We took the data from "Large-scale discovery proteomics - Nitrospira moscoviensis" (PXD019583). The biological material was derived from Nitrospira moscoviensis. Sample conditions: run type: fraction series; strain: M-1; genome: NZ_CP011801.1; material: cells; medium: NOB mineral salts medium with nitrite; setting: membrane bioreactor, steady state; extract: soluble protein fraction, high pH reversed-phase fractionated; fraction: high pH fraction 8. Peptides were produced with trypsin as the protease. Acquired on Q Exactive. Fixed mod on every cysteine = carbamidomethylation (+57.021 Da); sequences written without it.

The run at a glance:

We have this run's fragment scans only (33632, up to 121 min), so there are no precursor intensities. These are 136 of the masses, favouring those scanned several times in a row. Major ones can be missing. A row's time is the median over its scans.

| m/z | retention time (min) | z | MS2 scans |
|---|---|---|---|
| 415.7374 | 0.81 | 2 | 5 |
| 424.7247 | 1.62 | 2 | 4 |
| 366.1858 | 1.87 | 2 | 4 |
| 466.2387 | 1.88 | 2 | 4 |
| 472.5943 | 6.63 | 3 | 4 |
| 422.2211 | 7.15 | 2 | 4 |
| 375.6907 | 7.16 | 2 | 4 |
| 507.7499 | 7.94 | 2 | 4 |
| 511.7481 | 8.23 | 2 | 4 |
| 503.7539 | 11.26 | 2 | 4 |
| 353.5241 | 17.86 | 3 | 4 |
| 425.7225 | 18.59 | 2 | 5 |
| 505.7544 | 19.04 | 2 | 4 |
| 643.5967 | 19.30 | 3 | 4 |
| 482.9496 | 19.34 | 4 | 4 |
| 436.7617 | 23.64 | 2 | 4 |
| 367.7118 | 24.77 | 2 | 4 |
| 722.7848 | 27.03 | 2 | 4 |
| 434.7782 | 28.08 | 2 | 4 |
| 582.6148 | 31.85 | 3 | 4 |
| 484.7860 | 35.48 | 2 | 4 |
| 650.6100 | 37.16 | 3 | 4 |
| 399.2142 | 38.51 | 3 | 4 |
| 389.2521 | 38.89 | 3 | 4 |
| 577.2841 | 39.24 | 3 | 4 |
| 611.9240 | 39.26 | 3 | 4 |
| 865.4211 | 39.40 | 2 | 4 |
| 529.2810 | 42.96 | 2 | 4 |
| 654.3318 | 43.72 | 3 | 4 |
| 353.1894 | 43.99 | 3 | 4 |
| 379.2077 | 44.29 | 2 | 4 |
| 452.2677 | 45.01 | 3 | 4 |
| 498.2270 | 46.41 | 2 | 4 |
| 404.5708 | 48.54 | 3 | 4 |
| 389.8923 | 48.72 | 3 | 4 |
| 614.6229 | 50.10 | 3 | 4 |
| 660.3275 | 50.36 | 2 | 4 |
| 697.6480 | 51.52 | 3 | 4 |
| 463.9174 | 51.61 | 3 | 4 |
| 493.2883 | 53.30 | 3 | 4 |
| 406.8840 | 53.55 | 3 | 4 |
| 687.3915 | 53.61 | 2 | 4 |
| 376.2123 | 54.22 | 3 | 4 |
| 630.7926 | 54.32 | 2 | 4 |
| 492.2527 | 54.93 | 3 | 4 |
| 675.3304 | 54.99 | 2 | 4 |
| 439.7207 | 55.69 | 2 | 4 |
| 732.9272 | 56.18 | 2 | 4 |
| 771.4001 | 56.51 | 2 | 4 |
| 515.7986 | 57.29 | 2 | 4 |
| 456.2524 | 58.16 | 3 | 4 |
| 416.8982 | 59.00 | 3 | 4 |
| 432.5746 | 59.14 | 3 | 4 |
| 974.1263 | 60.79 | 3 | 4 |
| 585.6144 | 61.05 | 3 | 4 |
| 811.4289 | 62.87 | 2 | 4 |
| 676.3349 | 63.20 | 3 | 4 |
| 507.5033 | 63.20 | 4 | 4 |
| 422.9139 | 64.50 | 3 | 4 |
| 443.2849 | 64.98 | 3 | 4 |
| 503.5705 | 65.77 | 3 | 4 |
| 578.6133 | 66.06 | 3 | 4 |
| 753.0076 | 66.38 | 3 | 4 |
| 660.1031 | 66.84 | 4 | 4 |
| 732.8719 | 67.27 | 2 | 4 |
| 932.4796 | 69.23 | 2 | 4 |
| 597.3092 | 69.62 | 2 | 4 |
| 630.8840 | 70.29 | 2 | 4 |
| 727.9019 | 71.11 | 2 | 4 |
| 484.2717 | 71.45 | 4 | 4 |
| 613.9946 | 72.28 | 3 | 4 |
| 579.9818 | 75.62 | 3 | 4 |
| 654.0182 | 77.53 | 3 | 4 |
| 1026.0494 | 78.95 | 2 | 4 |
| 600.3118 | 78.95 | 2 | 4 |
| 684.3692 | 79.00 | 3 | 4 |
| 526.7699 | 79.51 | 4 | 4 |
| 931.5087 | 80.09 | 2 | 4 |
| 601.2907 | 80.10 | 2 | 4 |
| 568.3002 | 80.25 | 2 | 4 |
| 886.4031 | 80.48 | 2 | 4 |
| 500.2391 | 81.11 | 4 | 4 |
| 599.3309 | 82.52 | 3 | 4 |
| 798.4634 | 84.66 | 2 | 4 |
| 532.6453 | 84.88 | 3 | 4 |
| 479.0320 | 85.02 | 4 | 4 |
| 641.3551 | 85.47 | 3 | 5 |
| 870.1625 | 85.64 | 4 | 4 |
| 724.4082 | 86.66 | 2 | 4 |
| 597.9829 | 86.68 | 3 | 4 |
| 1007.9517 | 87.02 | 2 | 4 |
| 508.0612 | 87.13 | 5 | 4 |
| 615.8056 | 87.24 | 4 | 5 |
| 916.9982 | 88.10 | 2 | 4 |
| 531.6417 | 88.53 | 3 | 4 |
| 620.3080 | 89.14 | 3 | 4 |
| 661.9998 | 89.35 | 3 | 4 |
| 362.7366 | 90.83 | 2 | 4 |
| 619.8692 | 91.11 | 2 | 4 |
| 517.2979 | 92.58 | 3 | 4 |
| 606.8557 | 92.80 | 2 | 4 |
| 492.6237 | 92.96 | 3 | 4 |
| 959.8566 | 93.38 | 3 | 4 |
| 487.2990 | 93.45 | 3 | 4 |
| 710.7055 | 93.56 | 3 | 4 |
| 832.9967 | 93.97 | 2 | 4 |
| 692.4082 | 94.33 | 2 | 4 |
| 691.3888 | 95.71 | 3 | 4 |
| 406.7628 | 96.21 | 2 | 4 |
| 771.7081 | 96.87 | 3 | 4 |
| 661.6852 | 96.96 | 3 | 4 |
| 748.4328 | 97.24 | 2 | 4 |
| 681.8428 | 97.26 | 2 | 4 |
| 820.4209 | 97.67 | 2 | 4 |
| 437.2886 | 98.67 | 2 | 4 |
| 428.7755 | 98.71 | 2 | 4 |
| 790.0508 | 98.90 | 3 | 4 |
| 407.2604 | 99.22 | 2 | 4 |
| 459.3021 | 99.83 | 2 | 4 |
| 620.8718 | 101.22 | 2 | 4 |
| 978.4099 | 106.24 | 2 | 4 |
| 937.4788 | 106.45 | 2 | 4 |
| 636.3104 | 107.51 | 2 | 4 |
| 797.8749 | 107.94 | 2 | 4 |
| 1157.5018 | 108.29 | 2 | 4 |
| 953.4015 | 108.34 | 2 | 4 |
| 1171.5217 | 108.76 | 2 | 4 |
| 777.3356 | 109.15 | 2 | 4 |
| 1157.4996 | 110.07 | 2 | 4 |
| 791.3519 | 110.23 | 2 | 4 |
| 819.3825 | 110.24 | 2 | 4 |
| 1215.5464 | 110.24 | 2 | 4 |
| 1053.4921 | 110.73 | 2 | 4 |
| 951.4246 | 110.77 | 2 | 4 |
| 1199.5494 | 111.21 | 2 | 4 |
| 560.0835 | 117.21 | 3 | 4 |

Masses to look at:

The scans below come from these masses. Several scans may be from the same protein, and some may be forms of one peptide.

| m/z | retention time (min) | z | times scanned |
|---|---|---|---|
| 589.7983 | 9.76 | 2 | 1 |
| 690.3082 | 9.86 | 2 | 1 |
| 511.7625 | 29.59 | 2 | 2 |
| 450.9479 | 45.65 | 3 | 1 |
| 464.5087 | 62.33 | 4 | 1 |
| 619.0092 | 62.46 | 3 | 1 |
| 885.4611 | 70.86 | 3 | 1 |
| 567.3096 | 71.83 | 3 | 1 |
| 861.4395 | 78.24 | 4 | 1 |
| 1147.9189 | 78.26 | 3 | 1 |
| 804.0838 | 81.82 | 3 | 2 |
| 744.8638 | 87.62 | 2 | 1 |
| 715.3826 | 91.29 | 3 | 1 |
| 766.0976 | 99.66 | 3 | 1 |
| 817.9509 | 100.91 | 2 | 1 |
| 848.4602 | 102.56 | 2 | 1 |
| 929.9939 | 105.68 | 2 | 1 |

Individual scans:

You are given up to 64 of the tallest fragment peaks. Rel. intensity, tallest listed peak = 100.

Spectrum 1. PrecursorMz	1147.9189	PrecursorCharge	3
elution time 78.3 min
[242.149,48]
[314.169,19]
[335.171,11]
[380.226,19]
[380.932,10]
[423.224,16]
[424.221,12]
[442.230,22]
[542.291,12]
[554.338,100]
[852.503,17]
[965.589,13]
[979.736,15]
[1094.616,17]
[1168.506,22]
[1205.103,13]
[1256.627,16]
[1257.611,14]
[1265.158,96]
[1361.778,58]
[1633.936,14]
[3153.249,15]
Fragment assignments: {"554.338": "y5+", "1265.158": "y25++", "1361.778": "y13+", "242.149": "internal-LQ", "442.230": "b4+", "314.169": "b3+", "380.226": "internal-PPGK", "852.503": "y8+", "1094.616": "y10+", "1256.627": "y25-NH3++", "423.224": "internal-EPPV", "965.589": "y9+", "424.221": "b4-H2O+"}
Peptide: AELQLVEEPPVEGESAGSQEPGIEIVAQPPGKR as its M+1 isotope (fairly high, 90%)

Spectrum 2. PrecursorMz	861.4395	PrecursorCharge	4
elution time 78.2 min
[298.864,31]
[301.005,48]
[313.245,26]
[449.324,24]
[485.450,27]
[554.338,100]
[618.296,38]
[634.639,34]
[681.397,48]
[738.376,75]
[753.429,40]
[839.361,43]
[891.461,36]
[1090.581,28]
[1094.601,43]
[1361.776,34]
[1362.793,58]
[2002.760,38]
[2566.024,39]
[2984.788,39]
Fragment assignments: {"554.338": "y5+", "681.397": "y13++", "753.429": "y7+", "1361.776": "y13+"}
Peptide: AELQLVEEPPVEGESAGSQEPGIEIVAQPPGKR as its M+2 isotope (low, 50%); or another sequence or form (low, 50%)

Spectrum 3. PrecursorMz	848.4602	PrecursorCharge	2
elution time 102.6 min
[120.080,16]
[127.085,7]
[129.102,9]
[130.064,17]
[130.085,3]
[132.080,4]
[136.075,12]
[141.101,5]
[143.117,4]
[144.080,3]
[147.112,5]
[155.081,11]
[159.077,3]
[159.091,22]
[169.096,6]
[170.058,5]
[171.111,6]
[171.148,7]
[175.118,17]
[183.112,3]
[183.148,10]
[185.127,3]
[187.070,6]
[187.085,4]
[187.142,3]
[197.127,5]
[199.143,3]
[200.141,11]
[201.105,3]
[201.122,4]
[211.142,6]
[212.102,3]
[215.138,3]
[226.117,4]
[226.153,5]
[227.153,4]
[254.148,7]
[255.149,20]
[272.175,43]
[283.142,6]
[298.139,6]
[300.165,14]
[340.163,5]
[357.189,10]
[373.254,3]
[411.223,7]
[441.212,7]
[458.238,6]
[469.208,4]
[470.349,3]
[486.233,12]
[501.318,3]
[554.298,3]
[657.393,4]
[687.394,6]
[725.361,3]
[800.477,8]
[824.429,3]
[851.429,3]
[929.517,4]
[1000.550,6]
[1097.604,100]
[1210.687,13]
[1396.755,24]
Fragment assignments: {"1097.604": "y9+", "272.175": "a2+", "1396.755": "y12+", "159.091": "imm. W", "175.118": "y1+", "300.165": "b2+", "1210.687": "y10+", "486.233": "b4+", "183.148": "internal-IP-CO", "357.189": "b3+", "800.477": "y6+", "171.148": "internal-VV-CO", "411.223": "internal-EIPA", "171.111": "internal-LG", "169.096": "internal-PA", "458.238": "a4+", "687.394": "y5+", "187.070": "internal-GE", "1000.550": "y8+", "211.142": "internal-IP", "298.139": "internal-PAE", "141.101": "internal-PA-CO", "143.117": "internal-LG-CO", "929.517": "y7+", "199.143": "internal-VV", "159.077": "internal-GE-CO", "501.318": "y4+", "373.254": "y3+", "725.361": "internal-PAEIWQ"}
Peptide: WLGEIPAEIWQVVR (high, 99%)

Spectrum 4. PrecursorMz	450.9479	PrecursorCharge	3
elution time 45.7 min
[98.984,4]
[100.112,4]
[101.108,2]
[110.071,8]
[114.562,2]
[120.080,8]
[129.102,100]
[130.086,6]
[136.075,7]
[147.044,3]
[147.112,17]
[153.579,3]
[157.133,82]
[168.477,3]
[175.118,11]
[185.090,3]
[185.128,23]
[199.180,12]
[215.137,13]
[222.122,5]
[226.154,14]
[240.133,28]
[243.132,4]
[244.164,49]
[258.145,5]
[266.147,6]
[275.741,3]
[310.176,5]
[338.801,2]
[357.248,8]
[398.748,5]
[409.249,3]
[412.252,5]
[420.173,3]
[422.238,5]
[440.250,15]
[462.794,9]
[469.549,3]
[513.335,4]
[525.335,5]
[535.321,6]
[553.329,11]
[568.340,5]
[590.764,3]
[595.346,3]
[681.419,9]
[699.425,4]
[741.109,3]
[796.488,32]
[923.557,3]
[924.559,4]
Fragment assignments: {"129.102": "y1-H2O+", "157.133": "a2+", "244.164": "y2+", "796.488": "y8+", "240.133": "internal-EK-H2O", "185.128": "b2+", "147.112": "y1+", "440.250": "internal-PSVGV", "226.154": "y2-H2O+", "215.137": "internal-IE-CO", "553.329": "internal-PSVGVI", "462.794": "y9++", "681.419": "y7-H2O+", "357.248": "y3+", "130.086": "y1-NH3+", "398.748": "y8++", "258.145": "internal-EK", "412.252": "internal-KPSV", "243.132": "internal-IE", "513.335": "y5+", "185.090": "internal-PS", "101.108": "imm. K"}
Peptide: ALIEKPSVGVIPK (high, 99%)

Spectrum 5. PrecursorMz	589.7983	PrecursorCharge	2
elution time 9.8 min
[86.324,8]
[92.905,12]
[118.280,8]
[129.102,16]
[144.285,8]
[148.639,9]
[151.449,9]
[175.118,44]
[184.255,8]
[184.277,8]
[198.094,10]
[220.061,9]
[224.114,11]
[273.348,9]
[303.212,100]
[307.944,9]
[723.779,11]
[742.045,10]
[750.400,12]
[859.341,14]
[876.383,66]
Fragment assignments: nothing assigned
Peptide: unassigned

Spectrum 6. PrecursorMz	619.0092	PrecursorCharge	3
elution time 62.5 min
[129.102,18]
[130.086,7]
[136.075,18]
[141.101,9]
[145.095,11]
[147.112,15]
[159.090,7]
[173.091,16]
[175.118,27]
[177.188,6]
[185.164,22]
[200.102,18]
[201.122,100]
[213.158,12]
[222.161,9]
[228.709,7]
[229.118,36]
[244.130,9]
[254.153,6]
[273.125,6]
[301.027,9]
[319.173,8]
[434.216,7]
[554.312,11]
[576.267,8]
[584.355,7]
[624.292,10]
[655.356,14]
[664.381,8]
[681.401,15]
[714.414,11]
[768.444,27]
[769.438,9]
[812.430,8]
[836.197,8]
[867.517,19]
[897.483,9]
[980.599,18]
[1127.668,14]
Fragment assignments: {"201.122": "a2+", "229.118": "b2+", "768.444": "y6+", "175.118": "y1+", "185.164": "internal-LV-CO", "867.517": "y7+", "200.102": "internal-AQ", "980.599": "y8+", "173.091": "internal-TA", "655.356": "y5+", "1127.668": "y9+", "213.158": "internal-LV", "554.312": "y4+", "714.414": "y12++", "145.095": "internal-TA-CO", "769.438": "y13-H2O++"}
Peptide: DLAQTAQFLVITHNKR (high, 99%)

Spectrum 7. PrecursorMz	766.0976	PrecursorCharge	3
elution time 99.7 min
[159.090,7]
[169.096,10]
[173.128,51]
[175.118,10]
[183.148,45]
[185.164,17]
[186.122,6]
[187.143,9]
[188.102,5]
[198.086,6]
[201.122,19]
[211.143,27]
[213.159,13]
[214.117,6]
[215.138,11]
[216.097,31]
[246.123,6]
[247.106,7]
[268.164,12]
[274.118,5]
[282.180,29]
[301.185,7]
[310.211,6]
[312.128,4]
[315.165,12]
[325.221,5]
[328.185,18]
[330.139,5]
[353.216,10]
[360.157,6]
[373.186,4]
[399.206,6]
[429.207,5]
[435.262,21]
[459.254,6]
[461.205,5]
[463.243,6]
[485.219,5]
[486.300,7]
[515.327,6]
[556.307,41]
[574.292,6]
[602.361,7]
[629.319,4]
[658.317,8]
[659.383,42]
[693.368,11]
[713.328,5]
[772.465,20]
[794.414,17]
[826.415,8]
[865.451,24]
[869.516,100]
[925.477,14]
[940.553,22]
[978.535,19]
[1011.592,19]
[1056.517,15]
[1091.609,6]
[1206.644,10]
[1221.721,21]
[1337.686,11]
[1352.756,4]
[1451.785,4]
Fragment assignments: nothing assigned
Peptide: no reliable match
A peptide near this m/z would explain some peaks: SLNTNVITLMDLLATHPSAGPK/3 at m/z 765.08, with b2+ 201.122, y3+ 301.185, b3+ 315.165, y5+ 459.254, y6+ 556.307, y7+ 693.368, y8+ 794.414, y9+ 865.451, y10+ 978.535, y12+ 1206.644, y13+ 1337.686

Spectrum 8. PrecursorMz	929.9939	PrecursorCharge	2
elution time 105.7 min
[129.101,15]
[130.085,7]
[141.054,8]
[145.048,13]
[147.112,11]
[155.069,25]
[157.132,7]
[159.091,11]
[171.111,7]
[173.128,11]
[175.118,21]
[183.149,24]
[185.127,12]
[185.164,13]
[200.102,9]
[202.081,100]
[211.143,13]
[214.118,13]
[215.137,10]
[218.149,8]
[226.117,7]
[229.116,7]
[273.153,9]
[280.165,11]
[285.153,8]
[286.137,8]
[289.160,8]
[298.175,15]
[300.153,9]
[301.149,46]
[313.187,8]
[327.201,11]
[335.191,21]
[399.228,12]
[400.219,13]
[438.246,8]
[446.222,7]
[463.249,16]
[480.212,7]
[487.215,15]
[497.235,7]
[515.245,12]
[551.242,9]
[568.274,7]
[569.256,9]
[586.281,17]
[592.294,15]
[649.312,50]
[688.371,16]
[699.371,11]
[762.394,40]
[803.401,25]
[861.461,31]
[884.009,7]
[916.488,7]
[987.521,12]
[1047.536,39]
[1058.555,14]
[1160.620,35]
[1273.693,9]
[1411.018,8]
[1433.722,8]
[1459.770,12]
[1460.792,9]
Fragment assignments: {"202.081": "b2+", "649.312": "y6+", "301.149": "b3+", "762.394": "y7+", "1047.536": "y9+", "1160.620": "y10+", "861.461": "y8+", "335.191": "y3+", "586.281": "b6+", "463.249": "y4+", "129.101": "y1-H2O+", "592.294": "y5+", "214.118": "internal-NV", "400.219": "b4+", "515.245": "b5+", "1459.770": "y13+", "185.127": "internal-AI", "699.371": "b7+", "159.091": "imm. W", "147.112": "y1+", "1273.693": "y11+", "273.153": "a3+", "569.256": "b6-NH3+", "300.153": "internal-DAI", "286.137": "internal-VDA", "313.187": "internal-NVV", "130.085": "y1-NH3+", "157.132": "internal-AI-CO", "446.222": "y4-NH3+", "171.111": "internal-LG", "568.274": "b6-H2O+", "497.235": "b5-H2O+"}
Peptide: SNVVDAILWVLGEQSTK (high, 99%)

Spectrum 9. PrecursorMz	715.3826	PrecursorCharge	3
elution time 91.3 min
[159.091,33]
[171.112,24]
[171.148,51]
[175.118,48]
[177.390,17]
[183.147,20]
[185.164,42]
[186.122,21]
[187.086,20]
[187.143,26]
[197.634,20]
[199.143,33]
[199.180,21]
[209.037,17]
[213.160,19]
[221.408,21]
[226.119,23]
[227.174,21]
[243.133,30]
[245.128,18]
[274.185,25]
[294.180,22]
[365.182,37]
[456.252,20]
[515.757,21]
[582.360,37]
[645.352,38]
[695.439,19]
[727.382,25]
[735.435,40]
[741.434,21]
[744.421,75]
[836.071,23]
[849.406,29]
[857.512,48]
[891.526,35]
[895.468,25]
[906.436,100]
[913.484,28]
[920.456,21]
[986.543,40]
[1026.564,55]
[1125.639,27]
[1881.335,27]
Fragment assignments: {"906.436": "y9+", "1026.564": "b10+", "365.182": "y3+", "849.406": "y8+", "913.484": "b9+", "1125.639": "b11+", "727.382": "b7+", "895.468": "b9-H2O+"}
Peptide: KPLGMAEVSLVIGGLDQASMK (fairly high, 90%)

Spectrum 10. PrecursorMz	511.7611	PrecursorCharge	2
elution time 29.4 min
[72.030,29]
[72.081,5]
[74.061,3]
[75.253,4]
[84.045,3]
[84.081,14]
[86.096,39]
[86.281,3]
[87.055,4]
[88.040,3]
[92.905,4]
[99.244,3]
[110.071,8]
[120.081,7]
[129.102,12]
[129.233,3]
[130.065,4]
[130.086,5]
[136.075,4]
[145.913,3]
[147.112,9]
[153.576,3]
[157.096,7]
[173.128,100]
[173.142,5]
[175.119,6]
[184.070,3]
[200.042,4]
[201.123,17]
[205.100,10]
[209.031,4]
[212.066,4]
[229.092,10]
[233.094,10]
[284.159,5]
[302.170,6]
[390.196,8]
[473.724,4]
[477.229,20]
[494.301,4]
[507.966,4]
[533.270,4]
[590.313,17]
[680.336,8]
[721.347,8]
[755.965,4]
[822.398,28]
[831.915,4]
Fragment assignments: {"173.128": "a2+", "86.096": "imm. L/I", "822.398": "y8+", "477.229": "y5+", "201.123": "b2+", "590.313": "y6+", "84.081": "imm. K-NH3", "129.102": "y1-H2O+", "205.100": "internal-TM-CO", "233.094": "internal-TM", "147.112": "y1+", "721.347": "y7+", "390.196": "y4+", "302.170": "b3+", "284.159": "b3-H2O+", "130.086": "y1-NH3+", "74.061": "imm. T", "84.045": "imm. E-H2O"}
Peptide: SITMLSGGEK (high, 99%)

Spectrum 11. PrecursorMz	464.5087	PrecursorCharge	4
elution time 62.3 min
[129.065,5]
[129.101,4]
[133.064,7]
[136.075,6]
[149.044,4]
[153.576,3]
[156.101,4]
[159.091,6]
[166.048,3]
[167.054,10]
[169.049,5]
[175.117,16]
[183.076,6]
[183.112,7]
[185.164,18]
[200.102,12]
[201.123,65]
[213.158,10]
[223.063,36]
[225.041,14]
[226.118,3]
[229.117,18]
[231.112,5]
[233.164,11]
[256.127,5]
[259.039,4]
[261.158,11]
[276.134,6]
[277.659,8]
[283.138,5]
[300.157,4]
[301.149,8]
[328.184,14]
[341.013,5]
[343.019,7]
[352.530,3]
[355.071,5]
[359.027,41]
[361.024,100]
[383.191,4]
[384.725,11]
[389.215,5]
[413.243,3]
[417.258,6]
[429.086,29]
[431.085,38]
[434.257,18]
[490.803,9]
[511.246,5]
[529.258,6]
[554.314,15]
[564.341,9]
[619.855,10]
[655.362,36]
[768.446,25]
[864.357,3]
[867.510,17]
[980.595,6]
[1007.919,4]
Same neutral mass as scan 6, at another charge and at about the same time. Shared peaks include scan 6's b2+, y1+, y4+, y5+, y6+, y7+ and y8+.
Fragment assignments: {"201.123": "a2+", "655.362": "y5+", "768.446": "y6+", "229.117": "b2+", "434.257": "y7++", "867.510": "y7+", "175.117": "y1+", "554.314": "y4+", "328.184": "y5++", "384.725": "y6++", "619.855": "y10-NH3++", "564.341": "y9++", "490.803": "y8++", "277.659": "y4++", "301.149": "internal-AQT", "529.258": "b5+", "417.258": "y3+", "980.595": "y8+", "511.246": "b5-H2O+", "283.138": "internal-AQT-H2O", "389.215": "internal-QFL", "300.157": "b3+"}
Peptide: DLAQTAQFLVITHNKR (high, 99%)

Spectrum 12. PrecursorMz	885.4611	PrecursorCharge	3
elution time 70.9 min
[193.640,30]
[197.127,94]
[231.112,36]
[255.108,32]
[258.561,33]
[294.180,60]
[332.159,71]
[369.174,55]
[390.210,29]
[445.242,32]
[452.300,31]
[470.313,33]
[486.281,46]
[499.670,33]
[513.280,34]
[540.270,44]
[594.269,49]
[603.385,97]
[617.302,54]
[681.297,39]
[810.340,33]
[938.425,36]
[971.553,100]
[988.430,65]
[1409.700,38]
Fragment assignments: {"971.553": "y9+", "603.385": "y5+", "294.180": "y2+", "369.174": "internal-PEAA", "486.281": "y9++", "513.280": "b5+"}
Peptide: NKQAAGTEGLATPVVEDPEAAPVIFK as its M+2 isotope (low, 40%); or N(+0.98)KQAAGTEGLATPVVEDPEAAPVIFK as its M+1 isotope (very low, 15%); or another sequence or form (low, 45%)
Either deamidation, or the instrument picked a heavier isotope.

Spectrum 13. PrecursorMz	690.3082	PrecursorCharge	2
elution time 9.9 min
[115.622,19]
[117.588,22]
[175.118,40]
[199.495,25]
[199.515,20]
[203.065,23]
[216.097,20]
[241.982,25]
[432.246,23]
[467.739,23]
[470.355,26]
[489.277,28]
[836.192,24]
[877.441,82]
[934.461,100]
Fragment assignments: {"934.461": "y8+", "877.441": "y7+", "175.118": "y1+", "489.277": "y4+", "467.739": "y8++", "203.065": "b2+"}
Peptide: SDNEGPYQEGKR (fairly high, 90%)

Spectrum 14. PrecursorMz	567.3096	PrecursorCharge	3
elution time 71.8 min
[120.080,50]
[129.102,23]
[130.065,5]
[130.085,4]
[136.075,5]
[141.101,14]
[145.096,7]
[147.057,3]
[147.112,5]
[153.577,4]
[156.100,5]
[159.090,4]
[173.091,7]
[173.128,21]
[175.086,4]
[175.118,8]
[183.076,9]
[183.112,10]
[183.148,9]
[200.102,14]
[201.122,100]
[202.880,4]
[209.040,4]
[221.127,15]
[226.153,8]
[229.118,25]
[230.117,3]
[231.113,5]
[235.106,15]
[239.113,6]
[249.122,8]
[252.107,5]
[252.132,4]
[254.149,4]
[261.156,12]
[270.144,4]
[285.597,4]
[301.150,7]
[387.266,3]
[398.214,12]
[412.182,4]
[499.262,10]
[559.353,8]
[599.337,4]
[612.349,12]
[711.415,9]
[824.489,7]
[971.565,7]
Fragment assignments: {"201.122": "a2+", "120.080": "imm. F", "229.118": "b2+", "129.102": "y1-H2O+", "200.102": "internal-AQ", "612.349": "y5+", "398.214": "y3+", "261.156": "y2+", "499.262": "y4+", "711.415": "y6+", "971.565": "y8+", "145.096": "internal-TA-CO", "173.091": "internal-TA", "824.489": "y7+", "301.150": "internal-AQT", "239.113": "internal-TH", "252.107": "internal-HN", "147.112": "y1+", "130.085": "y1-NH3+"}
Peptide: DLAQTAQFLVITHNK as its M+1 isotope (high, 99%)

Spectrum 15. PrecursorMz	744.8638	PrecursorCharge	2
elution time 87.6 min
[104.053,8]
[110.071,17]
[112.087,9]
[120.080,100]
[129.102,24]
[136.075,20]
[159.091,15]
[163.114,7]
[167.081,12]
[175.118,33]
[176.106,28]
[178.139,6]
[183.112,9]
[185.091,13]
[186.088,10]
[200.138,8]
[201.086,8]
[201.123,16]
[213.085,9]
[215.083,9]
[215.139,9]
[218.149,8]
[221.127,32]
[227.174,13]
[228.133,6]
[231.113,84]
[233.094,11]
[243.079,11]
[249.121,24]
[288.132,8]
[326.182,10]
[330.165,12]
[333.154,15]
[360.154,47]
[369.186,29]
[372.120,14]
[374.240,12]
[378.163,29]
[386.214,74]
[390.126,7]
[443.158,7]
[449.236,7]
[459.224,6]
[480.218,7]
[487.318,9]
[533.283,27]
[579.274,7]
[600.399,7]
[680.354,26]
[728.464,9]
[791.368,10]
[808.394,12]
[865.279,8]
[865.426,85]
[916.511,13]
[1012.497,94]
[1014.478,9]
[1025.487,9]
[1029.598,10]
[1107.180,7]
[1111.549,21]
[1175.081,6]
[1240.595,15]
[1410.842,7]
Fragment assignments: {"120.080": "imm. F", "1012.497": "y9+", "865.426": "y8+", "231.113": "b2-H2O+", "386.214": "y4+", "360.154": "b3-H2O+", "175.118": "y1+", "221.127": "a2+", "369.186": "y4-NH3+", "378.163": "b3+", "533.283": "y5+", "680.354": "y6+", "249.121": "b2+", "1111.549": "y10+", "1240.595": "y11+", "333.154": "internal-FGQ", "330.165": "internal-TEV", "808.394": "y7+", "791.368": "b7-H2O+", "186.088": "internal-GQ", "112.087": "imm. R-NH3", "480.218": "internal-FGQF", "459.224": "b4-H2O+"}
Peptide: FTEVFGQFFPGGR (high, 99%)
Probable co-eluting peptide: EMEALGMGALLGVAK/2 at m/z 745.39, with y2+ 218.149, y4+ 374.240, y5+ 487.318, y6+ 600.399, y8+ 728.464

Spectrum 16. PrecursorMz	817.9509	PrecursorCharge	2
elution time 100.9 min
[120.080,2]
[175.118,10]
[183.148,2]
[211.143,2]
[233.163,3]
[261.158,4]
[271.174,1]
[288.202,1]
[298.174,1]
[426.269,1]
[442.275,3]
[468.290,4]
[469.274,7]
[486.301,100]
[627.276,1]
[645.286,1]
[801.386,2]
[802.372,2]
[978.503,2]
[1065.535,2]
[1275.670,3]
Fragment assignments: {"175.118": "y1+", "261.158": "b2+", "233.163": "a2+", "1275.670": "y11+", "978.503": "y8+", "120.080": "imm. F", "1065.535": "y9+"}
Peptide: LFVPLSPFMIESVR (fairly high, 90%)

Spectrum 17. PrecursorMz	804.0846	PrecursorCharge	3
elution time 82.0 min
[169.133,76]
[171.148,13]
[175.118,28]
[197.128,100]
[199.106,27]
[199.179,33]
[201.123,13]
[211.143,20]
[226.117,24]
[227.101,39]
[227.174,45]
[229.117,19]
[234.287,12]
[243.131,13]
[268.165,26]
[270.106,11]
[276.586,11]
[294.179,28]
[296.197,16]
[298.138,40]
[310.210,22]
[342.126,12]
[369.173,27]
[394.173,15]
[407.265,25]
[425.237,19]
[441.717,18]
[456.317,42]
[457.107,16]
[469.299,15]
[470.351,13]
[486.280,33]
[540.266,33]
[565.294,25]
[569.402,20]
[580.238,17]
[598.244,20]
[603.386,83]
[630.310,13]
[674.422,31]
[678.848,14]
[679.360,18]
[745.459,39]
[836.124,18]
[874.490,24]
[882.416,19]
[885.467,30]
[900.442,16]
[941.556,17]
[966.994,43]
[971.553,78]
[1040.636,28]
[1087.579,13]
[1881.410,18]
Fragment assignments: {"603.386": "y5+", "971.553": "y9+", "298.138": "internal-PEA", "745.459": "y7+", "486.280": "y9++", "540.266": "internal-PVVED", "674.422": "y6+", "294.179": "y2+", "369.173": "internal-PEAA", "268.165": "internal-APV", "407.265": "y3+", "565.294": "internal-PEAAPV", "310.210": "internal-PVI", "598.244": "b7-NH3+", "425.237": "internal-PVVE", "296.197": "internal-PVV", "900.442": "b10+", "342.126": "internal-EDP"}
Peptide: QAAGTEGLATPVVEDPEAAPVIFK (fairly high, 90%)

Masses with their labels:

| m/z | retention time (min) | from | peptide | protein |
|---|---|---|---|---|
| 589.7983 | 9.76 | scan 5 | unassigned | - |
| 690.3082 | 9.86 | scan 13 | SDNEGPYQEGKR | Uncharacterized protein (A0A0K2G9C6) |
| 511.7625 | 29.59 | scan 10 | SITMLSGGEK | smc |
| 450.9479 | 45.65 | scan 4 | ALIEKPSVGVIPK | gspG |
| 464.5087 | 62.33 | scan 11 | DLAQTAQFLVITHNKR | smc |
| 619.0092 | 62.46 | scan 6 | DLAQTAQFLVITHNKR | smc |
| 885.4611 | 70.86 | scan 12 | NKQAAGTEGLATPVVEDPEAAPVIFK as its M+2 isotope (only a guess) | Uncharacterized protein (A0A0K2G9C6), if the peptide is right |
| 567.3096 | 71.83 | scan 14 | DLAQTAQFLVITHNK as its M+1 isotope | smc |
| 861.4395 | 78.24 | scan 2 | AELQLVEEPPVEGESAGSQEPGIEIVAQPPGKR as its M+2 isotope (uncertain) | smc, if the peptide is right |
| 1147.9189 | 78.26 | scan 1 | AELQLVEEPPVEGESAGSQEPGIEIVAQPPGKR as its M+1 isotope | smc |
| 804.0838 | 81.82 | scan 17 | QAAGTEGLATPVVEDPEAAPVIFK | Uncharacterized protein (A0A0K2G9C6) |
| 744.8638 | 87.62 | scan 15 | FTEVFGQFFPGGR | smc |
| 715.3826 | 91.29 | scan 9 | KPLGMAEVSLVIGGLDQASMK | smc |
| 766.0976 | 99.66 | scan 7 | unassigned | - |
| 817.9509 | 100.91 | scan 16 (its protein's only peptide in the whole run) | LFVPLSPFMIESVR | Uncharacterized protein (A0A0K2GA87) (rests on one peptide) |
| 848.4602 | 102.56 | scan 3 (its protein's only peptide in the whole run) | WLGEIPAEIWQVVR | Precorrin-3B C(17)-methyltransferase (A0A0K2GAY4) (rests on one peptide) |
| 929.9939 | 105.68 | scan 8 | SNVVDAILWVLGEQSTK | smc |

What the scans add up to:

- Scans 1, 6, 8, 9, 10, 11, 14 and 15: 7 peptides of Chromosome partition protein Smc (smc, A0A0K2G869). These scans cover residues 37-53, 72-92, 1081-1126, 1129-1138 and 1181-1196 of its 1228 residues. Scan 2 may belong here too.
- Scans 13 and 17: 2 peptides of Uncharacterized protein (NITMOv2_1109, A0A0K2G9C6). These scans cover residues 2-13 and 44-67 of its 205 residues. Scan 12 may belong here too.